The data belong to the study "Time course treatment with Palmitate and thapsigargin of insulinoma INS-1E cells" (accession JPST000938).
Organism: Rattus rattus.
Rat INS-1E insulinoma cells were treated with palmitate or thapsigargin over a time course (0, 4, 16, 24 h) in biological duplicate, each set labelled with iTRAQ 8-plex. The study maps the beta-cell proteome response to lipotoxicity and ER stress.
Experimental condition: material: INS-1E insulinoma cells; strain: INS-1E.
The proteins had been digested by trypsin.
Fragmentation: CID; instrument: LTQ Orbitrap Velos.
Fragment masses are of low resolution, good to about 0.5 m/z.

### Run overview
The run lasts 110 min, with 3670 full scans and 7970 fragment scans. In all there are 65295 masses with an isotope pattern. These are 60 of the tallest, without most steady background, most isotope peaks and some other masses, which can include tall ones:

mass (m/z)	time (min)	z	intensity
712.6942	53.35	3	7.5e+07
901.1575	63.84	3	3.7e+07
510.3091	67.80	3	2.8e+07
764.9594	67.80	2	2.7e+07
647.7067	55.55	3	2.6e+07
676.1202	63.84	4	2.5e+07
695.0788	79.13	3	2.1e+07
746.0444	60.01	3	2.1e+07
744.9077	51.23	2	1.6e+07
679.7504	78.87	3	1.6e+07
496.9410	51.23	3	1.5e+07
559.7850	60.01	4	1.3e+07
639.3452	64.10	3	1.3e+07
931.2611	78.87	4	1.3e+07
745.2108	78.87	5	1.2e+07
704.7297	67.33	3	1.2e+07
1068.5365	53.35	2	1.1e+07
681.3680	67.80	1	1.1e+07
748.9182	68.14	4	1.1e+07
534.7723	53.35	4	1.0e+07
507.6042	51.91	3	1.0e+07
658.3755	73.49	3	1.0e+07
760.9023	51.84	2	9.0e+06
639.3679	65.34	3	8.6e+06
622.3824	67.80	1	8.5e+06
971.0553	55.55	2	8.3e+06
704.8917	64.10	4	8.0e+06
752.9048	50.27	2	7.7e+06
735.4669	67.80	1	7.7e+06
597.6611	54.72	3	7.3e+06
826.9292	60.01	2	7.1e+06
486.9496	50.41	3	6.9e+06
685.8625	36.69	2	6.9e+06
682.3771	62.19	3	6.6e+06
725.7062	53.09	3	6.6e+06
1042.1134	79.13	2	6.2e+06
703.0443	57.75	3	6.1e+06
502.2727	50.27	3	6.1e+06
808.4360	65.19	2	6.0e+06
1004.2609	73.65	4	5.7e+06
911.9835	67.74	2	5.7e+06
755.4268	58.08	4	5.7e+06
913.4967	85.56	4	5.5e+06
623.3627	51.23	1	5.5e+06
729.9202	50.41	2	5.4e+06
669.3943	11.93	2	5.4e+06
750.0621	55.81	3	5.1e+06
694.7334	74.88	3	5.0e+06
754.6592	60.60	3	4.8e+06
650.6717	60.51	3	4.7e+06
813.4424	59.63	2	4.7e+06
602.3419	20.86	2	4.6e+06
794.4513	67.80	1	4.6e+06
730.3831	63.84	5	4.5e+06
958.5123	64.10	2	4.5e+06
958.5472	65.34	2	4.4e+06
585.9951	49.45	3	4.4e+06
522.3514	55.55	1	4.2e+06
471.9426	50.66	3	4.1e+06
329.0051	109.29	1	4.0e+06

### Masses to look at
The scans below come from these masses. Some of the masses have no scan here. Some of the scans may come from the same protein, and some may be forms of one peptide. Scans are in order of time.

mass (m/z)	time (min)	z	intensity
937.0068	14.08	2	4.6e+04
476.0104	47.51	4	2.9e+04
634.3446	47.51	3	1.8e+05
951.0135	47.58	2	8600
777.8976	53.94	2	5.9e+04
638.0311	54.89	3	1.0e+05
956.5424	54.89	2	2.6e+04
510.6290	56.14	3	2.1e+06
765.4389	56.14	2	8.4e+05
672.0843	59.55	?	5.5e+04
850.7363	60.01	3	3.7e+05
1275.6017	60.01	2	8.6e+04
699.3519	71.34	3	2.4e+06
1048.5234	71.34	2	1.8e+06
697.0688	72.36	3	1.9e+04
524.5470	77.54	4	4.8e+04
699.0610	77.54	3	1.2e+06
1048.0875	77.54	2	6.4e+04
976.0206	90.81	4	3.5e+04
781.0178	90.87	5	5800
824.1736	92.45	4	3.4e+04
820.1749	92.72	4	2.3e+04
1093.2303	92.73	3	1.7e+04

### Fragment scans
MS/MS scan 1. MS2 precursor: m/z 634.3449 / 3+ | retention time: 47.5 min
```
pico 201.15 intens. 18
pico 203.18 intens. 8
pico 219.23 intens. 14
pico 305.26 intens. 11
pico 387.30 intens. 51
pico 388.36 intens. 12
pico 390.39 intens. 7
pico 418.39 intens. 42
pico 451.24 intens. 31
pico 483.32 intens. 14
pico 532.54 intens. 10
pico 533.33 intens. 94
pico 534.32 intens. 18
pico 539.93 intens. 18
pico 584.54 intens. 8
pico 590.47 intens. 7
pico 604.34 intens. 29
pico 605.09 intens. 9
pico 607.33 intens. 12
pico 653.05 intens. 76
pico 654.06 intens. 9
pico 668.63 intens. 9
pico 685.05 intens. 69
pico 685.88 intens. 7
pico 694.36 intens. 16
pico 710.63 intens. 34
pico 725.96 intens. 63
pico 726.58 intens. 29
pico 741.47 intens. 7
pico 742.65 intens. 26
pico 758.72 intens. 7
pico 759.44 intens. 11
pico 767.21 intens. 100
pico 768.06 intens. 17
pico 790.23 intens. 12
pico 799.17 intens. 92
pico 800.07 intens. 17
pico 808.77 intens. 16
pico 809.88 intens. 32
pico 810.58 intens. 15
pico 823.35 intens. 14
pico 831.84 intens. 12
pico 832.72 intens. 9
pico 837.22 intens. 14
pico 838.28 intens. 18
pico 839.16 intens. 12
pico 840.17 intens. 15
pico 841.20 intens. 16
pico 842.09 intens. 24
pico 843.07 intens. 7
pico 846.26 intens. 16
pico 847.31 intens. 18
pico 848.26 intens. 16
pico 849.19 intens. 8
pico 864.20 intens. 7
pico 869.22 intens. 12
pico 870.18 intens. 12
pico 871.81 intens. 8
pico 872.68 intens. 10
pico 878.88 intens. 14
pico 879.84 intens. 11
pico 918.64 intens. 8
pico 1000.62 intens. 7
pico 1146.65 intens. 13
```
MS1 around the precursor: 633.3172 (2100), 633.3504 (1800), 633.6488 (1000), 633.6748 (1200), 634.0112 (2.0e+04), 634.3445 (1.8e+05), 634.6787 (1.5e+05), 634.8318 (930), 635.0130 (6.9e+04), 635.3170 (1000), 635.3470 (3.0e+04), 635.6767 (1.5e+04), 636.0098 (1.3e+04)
Annotated peaks: a1 390.39, b1 418.39, y3 451.24, b3++ 483.32, b2 533.33, b2 13C 534.32, b4++ 539.93, b5++ 604.34, b6++ 668.63, y8++ 685.05, y5 694.36, b7++ 725.96, y9++ 742.65, b8++ 799.17, y6 823.35, b9++ 864.20
Leading candidate: [iTRAQ8plex]-IDK[iTRAQ8plex]LEQDM[Oxidation]ER
ID confidence: high
Alternatives: none

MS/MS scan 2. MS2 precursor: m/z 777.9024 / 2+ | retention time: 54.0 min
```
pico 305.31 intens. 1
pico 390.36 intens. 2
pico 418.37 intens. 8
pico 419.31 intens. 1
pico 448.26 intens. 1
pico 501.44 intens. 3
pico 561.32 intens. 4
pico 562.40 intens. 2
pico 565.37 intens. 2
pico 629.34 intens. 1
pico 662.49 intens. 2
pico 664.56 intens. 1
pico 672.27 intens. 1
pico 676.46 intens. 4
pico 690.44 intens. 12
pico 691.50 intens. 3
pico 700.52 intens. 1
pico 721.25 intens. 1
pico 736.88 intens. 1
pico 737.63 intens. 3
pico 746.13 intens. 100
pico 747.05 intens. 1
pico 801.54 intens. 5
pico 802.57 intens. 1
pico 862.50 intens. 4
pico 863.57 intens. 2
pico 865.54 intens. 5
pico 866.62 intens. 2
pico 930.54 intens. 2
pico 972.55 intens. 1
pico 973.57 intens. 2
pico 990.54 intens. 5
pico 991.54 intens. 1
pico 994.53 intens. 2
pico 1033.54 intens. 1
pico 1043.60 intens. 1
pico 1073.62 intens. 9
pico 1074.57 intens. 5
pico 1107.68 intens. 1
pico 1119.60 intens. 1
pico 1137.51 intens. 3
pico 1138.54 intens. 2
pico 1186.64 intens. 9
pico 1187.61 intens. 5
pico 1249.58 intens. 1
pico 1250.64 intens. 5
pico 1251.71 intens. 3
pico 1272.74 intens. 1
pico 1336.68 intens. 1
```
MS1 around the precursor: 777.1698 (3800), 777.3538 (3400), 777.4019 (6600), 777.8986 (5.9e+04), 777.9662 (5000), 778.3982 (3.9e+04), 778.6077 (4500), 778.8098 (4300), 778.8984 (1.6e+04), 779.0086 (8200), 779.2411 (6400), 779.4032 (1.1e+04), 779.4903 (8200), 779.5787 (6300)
Annotated peaks: b1 418.37, b1 13C 419.31, y3 448.26, y4 561.32, y4 13C 562.40, b3-NH3 676.46, y5 690.44, y5 13C 691.50, y7 862.50, y7 13C 863.57, b5 865.54, b5 13C 866.62, y8 990.54, y8 13C 991.54, b6 994.53, b7 1107.68, y9 1137.51, y9 13C 1138.54, b8-NH3 1250.64, b8-NH3 13C 1251.71
Leading candidate: [iTRAQ8plex]-LM[Oxidation]QGDEIC[Carbamidomethyl]LR
ID confidence: fairly high
Alternatives: none

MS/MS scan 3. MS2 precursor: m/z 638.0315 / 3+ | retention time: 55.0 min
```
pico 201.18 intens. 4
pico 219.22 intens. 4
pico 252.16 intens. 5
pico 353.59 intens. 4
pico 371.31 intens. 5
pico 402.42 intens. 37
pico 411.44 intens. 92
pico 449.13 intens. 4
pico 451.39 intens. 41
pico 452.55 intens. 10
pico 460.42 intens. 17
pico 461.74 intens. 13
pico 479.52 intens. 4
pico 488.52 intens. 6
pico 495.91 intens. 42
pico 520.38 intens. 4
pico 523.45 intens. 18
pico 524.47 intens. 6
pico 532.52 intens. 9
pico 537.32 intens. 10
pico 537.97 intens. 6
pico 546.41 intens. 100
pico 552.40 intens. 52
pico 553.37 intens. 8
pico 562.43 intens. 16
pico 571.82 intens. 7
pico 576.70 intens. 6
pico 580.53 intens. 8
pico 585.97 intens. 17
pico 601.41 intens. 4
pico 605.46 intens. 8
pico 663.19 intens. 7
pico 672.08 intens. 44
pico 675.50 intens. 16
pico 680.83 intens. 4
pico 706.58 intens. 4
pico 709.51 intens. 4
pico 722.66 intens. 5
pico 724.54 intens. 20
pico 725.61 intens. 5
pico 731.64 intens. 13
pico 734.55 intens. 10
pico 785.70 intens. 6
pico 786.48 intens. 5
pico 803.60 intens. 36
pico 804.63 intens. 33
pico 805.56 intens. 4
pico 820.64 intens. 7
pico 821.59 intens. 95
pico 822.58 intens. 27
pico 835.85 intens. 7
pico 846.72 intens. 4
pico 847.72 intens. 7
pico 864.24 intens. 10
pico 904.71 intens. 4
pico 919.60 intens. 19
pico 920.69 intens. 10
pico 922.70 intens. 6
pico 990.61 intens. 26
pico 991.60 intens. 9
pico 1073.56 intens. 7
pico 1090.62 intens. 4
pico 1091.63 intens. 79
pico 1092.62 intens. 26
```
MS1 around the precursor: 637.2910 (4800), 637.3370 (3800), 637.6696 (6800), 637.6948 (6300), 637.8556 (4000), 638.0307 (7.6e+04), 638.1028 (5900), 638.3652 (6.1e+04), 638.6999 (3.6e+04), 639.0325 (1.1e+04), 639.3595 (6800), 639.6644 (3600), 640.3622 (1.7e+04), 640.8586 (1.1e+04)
Annotated peaks: y5++ 411.44, y1 451.39, y1 13C 452.55, b6++ 460.42, y6++ 461.74, b7++ 495.91, b8-H2O++ 537.32, b8++ 546.41, y2 552.40, y2 13C 553.37, b3 562.43, b9-H2O++ 585.97, y3-H2O 605.46, b11-H2O++ 672.08, b4 675.50, y4-H2O 706.58, y4 724.54, y4 13C 725.61, b12++ 731.64, y5-H2O 803.60, y5 821.59, y5 13C 822.58, b6 919.60, b6 13C 920.69, y6 922.70, b7 990.61, b7 13C 991.60, b8 1091.63, b8 13C 1092.62
Leading candidate: [iTRAQ8plex]-GSILEDATPTATK[iTRAQ8plex]
ID confidence: high
Alternatives: none

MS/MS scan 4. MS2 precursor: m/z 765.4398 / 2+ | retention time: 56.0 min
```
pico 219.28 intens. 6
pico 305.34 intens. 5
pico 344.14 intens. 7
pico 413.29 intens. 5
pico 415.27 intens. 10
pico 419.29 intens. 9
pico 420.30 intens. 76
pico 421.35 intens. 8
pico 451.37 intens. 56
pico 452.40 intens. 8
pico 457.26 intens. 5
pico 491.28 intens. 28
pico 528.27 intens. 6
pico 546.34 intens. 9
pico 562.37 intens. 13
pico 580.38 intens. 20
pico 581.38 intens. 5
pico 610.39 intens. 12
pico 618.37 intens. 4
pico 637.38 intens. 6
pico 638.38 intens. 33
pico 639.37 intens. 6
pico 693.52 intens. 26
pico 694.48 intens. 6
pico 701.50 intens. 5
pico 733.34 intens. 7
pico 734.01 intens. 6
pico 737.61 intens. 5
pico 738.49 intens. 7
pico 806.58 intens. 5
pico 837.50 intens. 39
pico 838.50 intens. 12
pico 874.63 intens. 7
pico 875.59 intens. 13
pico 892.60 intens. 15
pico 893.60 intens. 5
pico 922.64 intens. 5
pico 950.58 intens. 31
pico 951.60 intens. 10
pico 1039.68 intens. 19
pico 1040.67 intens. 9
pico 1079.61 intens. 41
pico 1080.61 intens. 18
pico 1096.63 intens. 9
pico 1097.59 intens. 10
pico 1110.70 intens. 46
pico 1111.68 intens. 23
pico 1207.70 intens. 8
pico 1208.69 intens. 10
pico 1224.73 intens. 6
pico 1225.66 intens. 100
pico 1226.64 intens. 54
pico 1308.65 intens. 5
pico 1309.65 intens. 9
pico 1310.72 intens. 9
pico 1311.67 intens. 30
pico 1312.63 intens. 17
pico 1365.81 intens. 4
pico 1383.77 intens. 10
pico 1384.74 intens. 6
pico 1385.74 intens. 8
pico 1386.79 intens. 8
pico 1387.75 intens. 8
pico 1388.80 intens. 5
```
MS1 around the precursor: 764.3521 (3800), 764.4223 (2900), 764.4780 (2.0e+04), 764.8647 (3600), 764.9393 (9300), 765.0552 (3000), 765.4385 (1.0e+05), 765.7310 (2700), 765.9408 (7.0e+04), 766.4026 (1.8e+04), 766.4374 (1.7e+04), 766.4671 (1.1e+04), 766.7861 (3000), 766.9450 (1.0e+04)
Annotated peaks: b1 420.30, b1 13C 421.35, y1 451.37, y1 13C 452.40, b2 491.28, y2-H2O 562.37, y2 580.38, y2 13C 581.38, a3 610.39, b3 638.38, b3 13C 639.37, y3 693.52, y3 13C 694.48, a4 738.49, b5 837.50, b5 13C 838.50, y5-H2O 874.63, y5-NH3 875.59, y5 892.60, y5 13C 893.60, a6 922.64, b6 950.58, b6 13C 951.60, y6 1039.68, y6 13C 1040.67, b7 1079.61, b7 13C 1080.61, y7 1110.70, y7 13C 1111.68
Leading candidate: [iTRAQ8plex]-DAFQALEK[iTRAQ8plex]
ID confidence: high
Alternatives: none

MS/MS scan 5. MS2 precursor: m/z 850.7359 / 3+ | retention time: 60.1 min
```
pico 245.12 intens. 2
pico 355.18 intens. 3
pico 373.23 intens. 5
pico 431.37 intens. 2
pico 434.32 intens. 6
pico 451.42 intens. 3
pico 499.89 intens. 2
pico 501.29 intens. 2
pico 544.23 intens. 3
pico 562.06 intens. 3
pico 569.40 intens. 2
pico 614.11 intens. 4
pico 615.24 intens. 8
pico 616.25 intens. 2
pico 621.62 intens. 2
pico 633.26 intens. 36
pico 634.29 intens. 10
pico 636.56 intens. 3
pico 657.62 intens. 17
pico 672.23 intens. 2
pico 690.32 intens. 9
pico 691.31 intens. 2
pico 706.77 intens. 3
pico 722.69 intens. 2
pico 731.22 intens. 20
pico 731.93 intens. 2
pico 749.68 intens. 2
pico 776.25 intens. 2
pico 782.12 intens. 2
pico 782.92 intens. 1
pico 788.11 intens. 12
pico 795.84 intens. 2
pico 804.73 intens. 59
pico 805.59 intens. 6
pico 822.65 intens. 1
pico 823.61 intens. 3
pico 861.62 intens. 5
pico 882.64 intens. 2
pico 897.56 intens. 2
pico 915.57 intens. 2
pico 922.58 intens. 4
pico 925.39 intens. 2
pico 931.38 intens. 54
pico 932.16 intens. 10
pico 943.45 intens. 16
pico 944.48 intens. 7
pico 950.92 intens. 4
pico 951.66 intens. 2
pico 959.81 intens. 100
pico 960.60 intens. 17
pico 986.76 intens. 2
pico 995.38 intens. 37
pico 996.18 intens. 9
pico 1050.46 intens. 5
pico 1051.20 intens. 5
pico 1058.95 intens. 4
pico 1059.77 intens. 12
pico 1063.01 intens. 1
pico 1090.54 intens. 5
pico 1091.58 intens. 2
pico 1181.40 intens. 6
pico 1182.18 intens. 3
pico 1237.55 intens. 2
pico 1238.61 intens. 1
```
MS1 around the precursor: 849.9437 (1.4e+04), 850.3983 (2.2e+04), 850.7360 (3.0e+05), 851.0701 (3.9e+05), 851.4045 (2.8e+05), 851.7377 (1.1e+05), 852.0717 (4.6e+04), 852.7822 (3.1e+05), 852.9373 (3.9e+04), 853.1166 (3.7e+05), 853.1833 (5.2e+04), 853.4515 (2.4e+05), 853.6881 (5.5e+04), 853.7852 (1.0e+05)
Annotated peaks: y1 451.42, b4-H2O 544.23, b5-H2O 615.24, b5-H2O 13C 616.25, b5 633.26, b5 13C 634.29, y4 636.56, y11++ 657.62, b6-H2O 672.23, b6 690.32, b6 13C 691.31, y12++ 731.22, y21+++ 788.11, y13++ 804.73, y7 861.62, y15++ 882.64, y16++ 931.38, b9 943.45, b9 13C 944.48, y17++ 959.81, y18++ 995.38, b10 1090.54, b10 13C 1091.58, y21++ 1181.40, b11 1237.55, b11 13C 1238.61
Leading candidate: [Acetyl]-M[Oxidation]DEQAGPGVFFSNNHPGAGGAK[iTRAQ8plex]
ID confidence: high
Alternatives: none

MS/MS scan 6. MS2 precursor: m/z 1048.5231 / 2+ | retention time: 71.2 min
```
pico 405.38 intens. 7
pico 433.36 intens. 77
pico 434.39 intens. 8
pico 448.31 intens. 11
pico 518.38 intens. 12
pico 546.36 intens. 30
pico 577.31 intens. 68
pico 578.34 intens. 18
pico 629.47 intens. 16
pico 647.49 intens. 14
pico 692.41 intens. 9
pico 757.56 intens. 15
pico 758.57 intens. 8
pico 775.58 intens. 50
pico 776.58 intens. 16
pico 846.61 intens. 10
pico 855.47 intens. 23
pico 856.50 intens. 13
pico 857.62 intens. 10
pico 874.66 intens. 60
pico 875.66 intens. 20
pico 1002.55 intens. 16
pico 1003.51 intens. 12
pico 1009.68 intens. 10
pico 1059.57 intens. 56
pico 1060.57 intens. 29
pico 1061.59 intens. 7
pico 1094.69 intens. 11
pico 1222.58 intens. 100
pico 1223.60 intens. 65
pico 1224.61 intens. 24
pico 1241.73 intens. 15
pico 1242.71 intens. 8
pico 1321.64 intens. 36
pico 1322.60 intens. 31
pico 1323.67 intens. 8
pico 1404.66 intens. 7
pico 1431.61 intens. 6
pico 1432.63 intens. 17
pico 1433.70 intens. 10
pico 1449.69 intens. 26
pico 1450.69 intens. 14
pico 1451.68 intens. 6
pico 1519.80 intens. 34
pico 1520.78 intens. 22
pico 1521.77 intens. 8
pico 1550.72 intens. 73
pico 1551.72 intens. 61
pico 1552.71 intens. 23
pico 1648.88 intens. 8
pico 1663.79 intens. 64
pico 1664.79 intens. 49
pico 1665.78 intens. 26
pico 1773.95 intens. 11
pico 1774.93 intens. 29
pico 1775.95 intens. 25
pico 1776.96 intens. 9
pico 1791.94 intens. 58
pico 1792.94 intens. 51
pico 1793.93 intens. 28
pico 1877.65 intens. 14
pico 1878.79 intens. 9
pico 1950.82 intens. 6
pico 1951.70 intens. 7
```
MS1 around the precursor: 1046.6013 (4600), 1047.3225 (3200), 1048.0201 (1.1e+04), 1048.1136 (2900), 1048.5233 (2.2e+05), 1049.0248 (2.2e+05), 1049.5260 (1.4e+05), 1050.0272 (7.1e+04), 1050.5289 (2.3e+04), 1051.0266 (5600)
Annotated peaks: a1 405.38, b1 433.36, b1 13C 434.39, y3 448.31, a2 518.38, b2 546.36, y4 577.31, y4 13C 578.34, b3-H2O 629.47, b3 647.49, y5 692.41, b4-H2O 757.56, b4 775.58, b4 13C 776.58, a5 846.61, y6 855.47, b5 874.66, b5 13C 875.66, y7 1002.55, y7 13C 1003.51, a6 1009.68, y8 1059.57, y8 13C 1060.57, b7 1094.69, y9 1222.58, y9 13C 1223.60, b8 1241.73, b8 13C 1242.71, y10 1321.64, y10 13C 1322.60, b9 1404.66, y11-H2O 1431.61, y11-NH3 1432.63, y11-NH3 13C 1433.70, y11 1449.69, y11 13C 1450.69, b10 1519.80, b10 13C 1520.78, y12 1550.72, y12 13C 1551.72, b11 1648.88, y13 1663.79, y13 13C 1664.79
Leading candidate: [iTRAQ8plex]-QITQVYGFYDEC[Carbamidomethyl]LR
ID confidence: high
Alternatives: none

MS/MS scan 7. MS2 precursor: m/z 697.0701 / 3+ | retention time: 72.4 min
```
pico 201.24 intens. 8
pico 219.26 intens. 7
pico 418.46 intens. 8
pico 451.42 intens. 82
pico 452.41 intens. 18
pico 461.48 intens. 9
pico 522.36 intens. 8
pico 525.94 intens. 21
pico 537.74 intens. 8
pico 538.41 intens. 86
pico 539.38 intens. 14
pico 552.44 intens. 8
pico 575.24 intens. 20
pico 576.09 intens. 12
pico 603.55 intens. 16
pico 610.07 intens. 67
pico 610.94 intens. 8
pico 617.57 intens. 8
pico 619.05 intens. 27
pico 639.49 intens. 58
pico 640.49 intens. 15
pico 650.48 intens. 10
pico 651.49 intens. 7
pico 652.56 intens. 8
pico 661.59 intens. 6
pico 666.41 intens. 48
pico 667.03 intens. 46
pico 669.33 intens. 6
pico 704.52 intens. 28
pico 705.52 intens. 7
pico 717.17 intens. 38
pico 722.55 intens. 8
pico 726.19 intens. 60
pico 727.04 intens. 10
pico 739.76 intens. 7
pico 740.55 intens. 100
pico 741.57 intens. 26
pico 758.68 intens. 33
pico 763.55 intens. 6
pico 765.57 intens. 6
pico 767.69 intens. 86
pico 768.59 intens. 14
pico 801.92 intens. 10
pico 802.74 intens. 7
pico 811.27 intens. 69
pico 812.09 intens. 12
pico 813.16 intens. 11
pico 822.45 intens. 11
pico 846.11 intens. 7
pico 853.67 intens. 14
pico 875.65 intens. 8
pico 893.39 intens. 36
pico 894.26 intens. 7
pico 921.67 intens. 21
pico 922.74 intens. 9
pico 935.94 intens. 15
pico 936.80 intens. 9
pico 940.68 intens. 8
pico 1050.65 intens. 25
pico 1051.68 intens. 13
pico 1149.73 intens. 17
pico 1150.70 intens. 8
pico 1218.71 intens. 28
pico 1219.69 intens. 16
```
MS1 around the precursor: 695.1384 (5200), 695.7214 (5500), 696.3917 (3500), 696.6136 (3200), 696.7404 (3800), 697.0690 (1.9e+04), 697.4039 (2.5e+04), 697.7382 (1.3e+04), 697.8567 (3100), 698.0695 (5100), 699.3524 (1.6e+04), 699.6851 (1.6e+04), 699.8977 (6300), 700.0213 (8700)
Annotated peaks: y1 451.42, b6++ 461.48, b7++ 525.94, y2 538.41, y2 13C 539.38, b9-H2O++ 610.07, b9++ 619.05, y3 639.49, y3 13C 640.49, b3 650.48, b10-H2O++ 666.41, b11-H2O++ 717.17, y4-H2O 722.55, b11++ 726.19, y4 740.55, y4 13C 741.57, b4 765.57, b12-H2O++ 767.69, b13-H2O++ 811.27, b5 822.45, y5 853.67, b6 921.67, b6 13C 922.74, y6 940.68, b7 1050.65, b7 13C 1051.68, b8 1149.73, b8 13C 1150.70, b9-H2O 1218.71, b9-H2O 13C 1219.69
Leading candidate: [iTRAQ8plex]-FVVDGVEVSITTSK[iTRAQ8plex]
ID confidence: high
Alternatives: none

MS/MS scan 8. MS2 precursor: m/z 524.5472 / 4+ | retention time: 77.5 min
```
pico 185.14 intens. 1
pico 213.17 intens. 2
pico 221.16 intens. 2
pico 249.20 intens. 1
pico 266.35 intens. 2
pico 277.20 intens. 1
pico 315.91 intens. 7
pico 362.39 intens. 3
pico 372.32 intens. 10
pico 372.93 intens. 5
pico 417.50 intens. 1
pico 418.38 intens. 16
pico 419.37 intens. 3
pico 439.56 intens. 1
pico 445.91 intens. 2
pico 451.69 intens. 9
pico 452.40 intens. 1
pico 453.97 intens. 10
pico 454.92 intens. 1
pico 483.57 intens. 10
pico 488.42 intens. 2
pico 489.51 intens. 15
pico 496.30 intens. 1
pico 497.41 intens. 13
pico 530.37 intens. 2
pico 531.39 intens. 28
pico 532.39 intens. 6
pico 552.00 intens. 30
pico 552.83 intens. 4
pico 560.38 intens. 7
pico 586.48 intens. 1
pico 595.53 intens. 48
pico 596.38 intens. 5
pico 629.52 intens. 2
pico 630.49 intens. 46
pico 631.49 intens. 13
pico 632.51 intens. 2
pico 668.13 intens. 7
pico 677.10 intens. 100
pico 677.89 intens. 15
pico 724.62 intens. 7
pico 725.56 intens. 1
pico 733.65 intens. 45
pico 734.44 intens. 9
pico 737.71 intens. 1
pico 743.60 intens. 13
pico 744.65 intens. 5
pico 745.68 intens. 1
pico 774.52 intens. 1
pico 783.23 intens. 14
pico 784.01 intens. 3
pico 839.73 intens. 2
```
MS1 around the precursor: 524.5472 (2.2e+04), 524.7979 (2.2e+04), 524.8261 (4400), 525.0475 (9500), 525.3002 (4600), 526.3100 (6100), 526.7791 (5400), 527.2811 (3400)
Annotated peaks: b4++ 372.32, b1 418.38, b1 13C 419.37, y11+++ 451.69, b5++ 453.97, y12+++ 489.51, b6++ 497.41, b2 531.39, b2 13C 532.39, y9++ 552.00, y10++ 595.53, b3 630.49, b3 13C 631.49, y11++ 677.10, y12-H2O++ 724.62, y12++ 733.65, b4 743.60, b4 13C 744.65, y13++ 783.23
Leading candidate: [iTRAQ8plex]-LLVLYSGEDDELLRR
ID confidence: fairly high
Alternatives: none

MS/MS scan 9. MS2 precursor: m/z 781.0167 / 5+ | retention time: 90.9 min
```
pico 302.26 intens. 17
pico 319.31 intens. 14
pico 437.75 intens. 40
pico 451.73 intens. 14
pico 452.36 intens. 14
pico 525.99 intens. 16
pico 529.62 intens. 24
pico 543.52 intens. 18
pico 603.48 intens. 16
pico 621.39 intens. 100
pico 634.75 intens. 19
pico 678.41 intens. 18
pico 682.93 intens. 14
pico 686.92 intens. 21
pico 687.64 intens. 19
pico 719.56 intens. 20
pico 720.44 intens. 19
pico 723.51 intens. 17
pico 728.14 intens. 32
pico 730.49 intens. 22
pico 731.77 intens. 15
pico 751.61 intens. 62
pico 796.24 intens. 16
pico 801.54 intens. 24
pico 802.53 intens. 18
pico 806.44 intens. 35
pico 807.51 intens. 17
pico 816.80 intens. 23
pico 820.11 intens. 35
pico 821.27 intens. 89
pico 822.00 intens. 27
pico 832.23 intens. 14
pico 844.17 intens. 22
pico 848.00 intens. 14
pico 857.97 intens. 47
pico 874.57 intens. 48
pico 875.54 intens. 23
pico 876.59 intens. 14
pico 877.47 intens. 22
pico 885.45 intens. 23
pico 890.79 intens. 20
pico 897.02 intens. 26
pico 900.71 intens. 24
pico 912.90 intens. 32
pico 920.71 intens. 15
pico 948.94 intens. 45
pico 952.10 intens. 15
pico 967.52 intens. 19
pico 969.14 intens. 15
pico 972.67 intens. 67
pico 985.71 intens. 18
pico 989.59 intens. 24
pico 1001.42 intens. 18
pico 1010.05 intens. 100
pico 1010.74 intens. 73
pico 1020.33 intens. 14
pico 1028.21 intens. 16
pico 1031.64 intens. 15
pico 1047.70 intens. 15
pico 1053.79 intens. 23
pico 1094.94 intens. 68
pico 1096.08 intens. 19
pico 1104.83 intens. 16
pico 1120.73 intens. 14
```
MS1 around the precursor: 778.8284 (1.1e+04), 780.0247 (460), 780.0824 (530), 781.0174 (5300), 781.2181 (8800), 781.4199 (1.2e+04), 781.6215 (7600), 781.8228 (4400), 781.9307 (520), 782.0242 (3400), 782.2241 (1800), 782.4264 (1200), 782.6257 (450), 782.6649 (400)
Annotated peaks: b3 621.39, y14++ 728.14, y22+++ 806.44, b6 874.57, b6 13C 875.54, y28+++ 1010.05, y20++ 1094.94
Leading candidate: [iTRAQ8plex]-STQPGVIASQVLDLRDDEFAVSSVLASDVIHATR
ID confidence: fairly high
Alternatives: none

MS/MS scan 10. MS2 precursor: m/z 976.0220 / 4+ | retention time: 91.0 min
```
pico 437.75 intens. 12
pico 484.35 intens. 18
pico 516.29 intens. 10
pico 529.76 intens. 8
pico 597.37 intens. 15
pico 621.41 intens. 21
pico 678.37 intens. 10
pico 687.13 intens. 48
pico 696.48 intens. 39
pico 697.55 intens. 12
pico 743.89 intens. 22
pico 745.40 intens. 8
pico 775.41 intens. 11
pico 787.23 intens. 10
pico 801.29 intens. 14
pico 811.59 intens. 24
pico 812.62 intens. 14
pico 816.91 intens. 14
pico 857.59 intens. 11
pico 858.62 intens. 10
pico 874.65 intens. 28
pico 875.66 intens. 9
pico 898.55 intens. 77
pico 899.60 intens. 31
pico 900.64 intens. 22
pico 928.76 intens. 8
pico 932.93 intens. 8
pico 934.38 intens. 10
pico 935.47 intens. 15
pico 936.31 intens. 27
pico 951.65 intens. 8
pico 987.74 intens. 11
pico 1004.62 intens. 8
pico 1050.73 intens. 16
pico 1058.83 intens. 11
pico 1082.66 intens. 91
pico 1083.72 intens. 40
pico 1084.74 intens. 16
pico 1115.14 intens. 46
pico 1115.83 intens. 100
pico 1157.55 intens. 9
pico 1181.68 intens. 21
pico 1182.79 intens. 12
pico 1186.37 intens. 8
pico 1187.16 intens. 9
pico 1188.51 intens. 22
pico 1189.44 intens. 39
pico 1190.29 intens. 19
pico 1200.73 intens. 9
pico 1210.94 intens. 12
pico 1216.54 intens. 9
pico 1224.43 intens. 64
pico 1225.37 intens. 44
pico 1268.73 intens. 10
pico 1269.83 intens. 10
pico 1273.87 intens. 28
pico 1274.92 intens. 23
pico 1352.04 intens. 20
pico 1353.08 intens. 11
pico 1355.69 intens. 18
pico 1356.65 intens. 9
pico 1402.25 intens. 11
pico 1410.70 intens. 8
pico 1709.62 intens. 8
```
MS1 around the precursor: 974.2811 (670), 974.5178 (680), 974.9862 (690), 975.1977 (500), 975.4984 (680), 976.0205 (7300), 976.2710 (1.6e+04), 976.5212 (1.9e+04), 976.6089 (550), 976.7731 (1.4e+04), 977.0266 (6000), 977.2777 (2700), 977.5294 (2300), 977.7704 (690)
Annotated peaks: y4 484.35, b8++ 529.76, y5 597.37, b3 621.41, b11++ 687.13, y6 696.48, y6 13C 697.55, b5 775.41, y7 811.59, y7 13C 812.62, b6-NH3 or b14++ 857.59, b6 874.65, b6 13C 875.66, y8 898.55, y8 13C 899.60, y9-H2O 951.65, b7 987.74, b17++ 1050.73, b8 1058.83, y10 1082.66, y10 13C 1083.72, b18++ 1115.14, y11 1181.68, y11 13C 1182.79, b20++ 1224.43, y12 1268.73, b21++ or b10 1273.87, b24++ 1410.70, b30++ 1709.62
Leading candidate: [iTRAQ8plex]-STQPGVIASQVLDLRDDEFAVSSVLASDVIHATR
ID confidence: high
Alternatives: none

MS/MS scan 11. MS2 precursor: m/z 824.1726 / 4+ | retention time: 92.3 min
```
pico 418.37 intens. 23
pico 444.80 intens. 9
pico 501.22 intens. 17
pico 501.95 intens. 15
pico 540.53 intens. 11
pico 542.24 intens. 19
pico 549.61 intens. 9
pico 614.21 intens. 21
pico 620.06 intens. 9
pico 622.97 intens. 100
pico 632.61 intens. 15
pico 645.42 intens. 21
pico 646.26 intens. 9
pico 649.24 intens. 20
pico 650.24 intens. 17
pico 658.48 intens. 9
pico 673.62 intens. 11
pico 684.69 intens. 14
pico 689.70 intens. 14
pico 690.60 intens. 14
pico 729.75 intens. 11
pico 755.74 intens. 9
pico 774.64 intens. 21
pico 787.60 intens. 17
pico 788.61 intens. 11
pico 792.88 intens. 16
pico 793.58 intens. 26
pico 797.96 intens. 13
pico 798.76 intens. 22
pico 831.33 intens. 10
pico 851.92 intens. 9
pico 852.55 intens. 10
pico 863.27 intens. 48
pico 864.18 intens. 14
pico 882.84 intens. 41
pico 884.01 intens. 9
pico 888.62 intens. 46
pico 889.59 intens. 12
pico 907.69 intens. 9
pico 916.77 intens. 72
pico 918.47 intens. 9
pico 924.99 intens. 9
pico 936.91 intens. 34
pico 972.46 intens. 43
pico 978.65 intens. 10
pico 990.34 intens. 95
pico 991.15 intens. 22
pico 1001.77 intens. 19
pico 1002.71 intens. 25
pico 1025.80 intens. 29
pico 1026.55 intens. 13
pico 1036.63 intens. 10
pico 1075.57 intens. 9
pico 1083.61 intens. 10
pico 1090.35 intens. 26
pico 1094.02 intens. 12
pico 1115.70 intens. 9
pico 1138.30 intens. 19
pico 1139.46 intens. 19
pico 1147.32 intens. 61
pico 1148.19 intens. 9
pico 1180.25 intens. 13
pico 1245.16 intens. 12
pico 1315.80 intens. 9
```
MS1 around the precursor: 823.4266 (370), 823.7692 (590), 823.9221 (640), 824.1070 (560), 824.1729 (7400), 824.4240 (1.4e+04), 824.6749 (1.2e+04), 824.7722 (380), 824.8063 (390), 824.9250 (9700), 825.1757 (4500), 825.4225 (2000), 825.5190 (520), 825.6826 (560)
Annotated peaks: b1 418.37, b9++ 622.97, b4 645.42, b4 13C 646.26, y5 649.24, y11++ 673.62, b5 774.64, y13++ 787.60, y14++ or b13-H2O++ 851.92, b6 888.62, b6 13C 889.59, y15++ 916.77, y7 918.47, y16++ 990.34, b7 1001.77, y17++ 1025.80, y18++ 1090.35, b8 1115.70, y19++ 1147.32, b20++ 1245.16, b10 1315.80
Leading candidate: [iTRAQ8plex]-IGGLENLNEAFEEDIIQSVLRP[Oxidation]SNC[Carbamidomethyl]R
ID confidence: medium
Alternatives: none

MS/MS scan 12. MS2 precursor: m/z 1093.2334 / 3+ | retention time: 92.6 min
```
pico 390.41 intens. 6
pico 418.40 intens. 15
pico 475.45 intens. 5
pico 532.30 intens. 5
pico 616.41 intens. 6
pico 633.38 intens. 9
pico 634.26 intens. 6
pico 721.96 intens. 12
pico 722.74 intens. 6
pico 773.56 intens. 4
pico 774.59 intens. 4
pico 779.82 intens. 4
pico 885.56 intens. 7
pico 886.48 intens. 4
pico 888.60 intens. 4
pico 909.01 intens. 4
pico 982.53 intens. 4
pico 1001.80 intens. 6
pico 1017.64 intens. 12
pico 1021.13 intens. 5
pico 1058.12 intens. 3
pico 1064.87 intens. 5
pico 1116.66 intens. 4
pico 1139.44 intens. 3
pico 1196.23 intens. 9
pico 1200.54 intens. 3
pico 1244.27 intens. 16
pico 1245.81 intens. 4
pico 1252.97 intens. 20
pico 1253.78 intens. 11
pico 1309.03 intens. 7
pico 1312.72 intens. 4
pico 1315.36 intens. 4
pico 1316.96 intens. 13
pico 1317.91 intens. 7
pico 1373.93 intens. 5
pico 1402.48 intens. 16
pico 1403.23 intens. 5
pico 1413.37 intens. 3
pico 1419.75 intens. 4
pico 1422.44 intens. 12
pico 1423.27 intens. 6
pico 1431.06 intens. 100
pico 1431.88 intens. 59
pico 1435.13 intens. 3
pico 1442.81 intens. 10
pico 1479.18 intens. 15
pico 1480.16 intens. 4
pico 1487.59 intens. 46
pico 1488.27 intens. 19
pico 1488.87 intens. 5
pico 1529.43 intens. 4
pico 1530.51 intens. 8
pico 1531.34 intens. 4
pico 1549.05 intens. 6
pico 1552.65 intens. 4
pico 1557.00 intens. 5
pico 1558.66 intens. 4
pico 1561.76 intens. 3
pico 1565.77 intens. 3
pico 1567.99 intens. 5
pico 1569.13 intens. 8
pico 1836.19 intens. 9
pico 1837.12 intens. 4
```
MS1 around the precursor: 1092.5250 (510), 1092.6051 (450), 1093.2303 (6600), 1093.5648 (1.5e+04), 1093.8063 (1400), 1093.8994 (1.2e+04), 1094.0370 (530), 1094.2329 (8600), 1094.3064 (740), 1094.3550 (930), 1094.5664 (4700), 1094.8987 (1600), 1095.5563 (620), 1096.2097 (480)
Annotated peaks: a1 390.41, b1 418.40, b2 475.45, b3 532.30, y5-NH3 616.41, y5 633.38, y18+++ or y12++ 721.96, b5 774.59, y13++ 779.82, y7-NH3 885.56, y7-NH3 13C 886.48, b6 888.60, y17++ 1017.64, y21++ 1252.97, y11-NH3 1312.72, y22++ 1316.96, y23++ 1373.93, y24++ 1402.48, y25++ 1431.06, y12 1442.81, b25++ 1552.65, b14 1836.19, b14 13C 1837.12
Leading candidate: [iTRAQ8plex]-IGGLENLNEAFEEDIIQSVLRPSNC[Carbamidomethyl]R
ID confidence: high
Alternatives: none

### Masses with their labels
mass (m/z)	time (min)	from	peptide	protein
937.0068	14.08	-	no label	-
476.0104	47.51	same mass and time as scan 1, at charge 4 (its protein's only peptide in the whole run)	[iTRAQ8plex]-IDK[iTRAQ8plex]LEQDM[Oxidation]ER	Zc3h15 (rests on one peptide)
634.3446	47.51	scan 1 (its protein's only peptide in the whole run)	[iTRAQ8plex]-IDK[iTRAQ8plex]LEQDM[Oxidation]ER	Zc3h15 (rests on one peptide)
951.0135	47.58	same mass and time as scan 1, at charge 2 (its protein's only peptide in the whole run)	[iTRAQ8plex]-IDK[iTRAQ8plex]LEQDM[Oxidation]ER	Zc3h15 (rests on one peptide)
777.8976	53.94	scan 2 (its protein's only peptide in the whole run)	[iTRAQ8plex]-LM[Oxidation]QGDEIC[Carbamidomethyl]LR	Upf1 (rests on one peptide)
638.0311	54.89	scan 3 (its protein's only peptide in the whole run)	[iTRAQ8plex]-GSILEDATPTATK[iTRAQ8plex]	Sipa1l3 (rests on one peptide)
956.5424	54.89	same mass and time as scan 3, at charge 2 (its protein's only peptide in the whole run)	[iTRAQ8plex]-GSILEDATPTATK[iTRAQ8plex]	Sipa1l3 (rests on one peptide)
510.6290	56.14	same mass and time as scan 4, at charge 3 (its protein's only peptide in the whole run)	[iTRAQ8plex]-DAFQALEK[iTRAQ8plex]	Twf1 (rests on one peptide)
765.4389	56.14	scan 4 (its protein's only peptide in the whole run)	[iTRAQ8plex]-DAFQALEK[iTRAQ8plex]	Twf1 (rests on one peptide)
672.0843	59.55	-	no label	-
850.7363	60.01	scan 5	[Acetyl]-M[Oxidation]DEQAGPGVFFSNNHPGAGGAK[iTRAQ8plex]	Strn
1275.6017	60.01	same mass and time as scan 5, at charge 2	[Acetyl]-M[Oxidation]DEQAGPGVFFSNNHPGAGGAK[iTRAQ8plex]	Strn
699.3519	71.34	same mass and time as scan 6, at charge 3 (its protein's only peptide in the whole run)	[iTRAQ8plex]-QITQVYGFYDEC[Carbamidomethyl]LR	Ppp2cb (or a close relative) (rests on one peptide)
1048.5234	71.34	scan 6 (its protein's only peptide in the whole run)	[iTRAQ8plex]-QITQVYGFYDEC[Carbamidomethyl]LR	Ppp2cb (or a close relative) (rests on one peptide)
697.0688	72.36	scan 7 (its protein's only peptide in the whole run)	[iTRAQ8plex]-FVVDGVEVSITTSK[iTRAQ8plex]	Stk10 (rests on one peptide)
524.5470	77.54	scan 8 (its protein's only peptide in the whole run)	[iTRAQ8plex]-LLVLYSGEDDELLRR	Unc45a (rests on one peptide)
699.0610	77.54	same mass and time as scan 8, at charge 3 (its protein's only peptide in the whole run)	[iTRAQ8plex]-LLVLYSGEDDELLRR	Unc45a (rests on one peptide)
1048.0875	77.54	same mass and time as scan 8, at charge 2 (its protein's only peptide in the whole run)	[iTRAQ8plex]-LLVLYSGEDDELLRR	Unc45a (rests on one peptide)
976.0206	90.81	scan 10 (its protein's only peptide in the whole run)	[iTRAQ8plex]-STQPGVIASQVLDLRDDEFAVSSVLASDVIHATR	Cdc42bpb (rests on one peptide)
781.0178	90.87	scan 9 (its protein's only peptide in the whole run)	[iTRAQ8plex]-STQPGVIASQVLDLRDDEFAVSSVLASDVIHATR	Cdc42bpb (rests on one peptide)
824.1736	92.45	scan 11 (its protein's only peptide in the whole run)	[iTRAQ8plex]-IGGLENLNEAFEEDIIQSVLRP[Oxidation]SNC[Carbamidomethyl]R (uncertain)	Wapl, if the peptide is right (rests on one peptide)
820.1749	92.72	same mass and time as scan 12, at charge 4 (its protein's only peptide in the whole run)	[iTRAQ8plex]-IGGLENLNEAFEEDIIQSVLRPSNC[Carbamidomethyl]R	Wapl (rests on one peptide)
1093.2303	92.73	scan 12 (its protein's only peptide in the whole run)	[iTRAQ8plex]-IGGLENLNEAFEEDIIQSVLRPSNC[Carbamidomethyl]R	Wapl (rests on one peptide)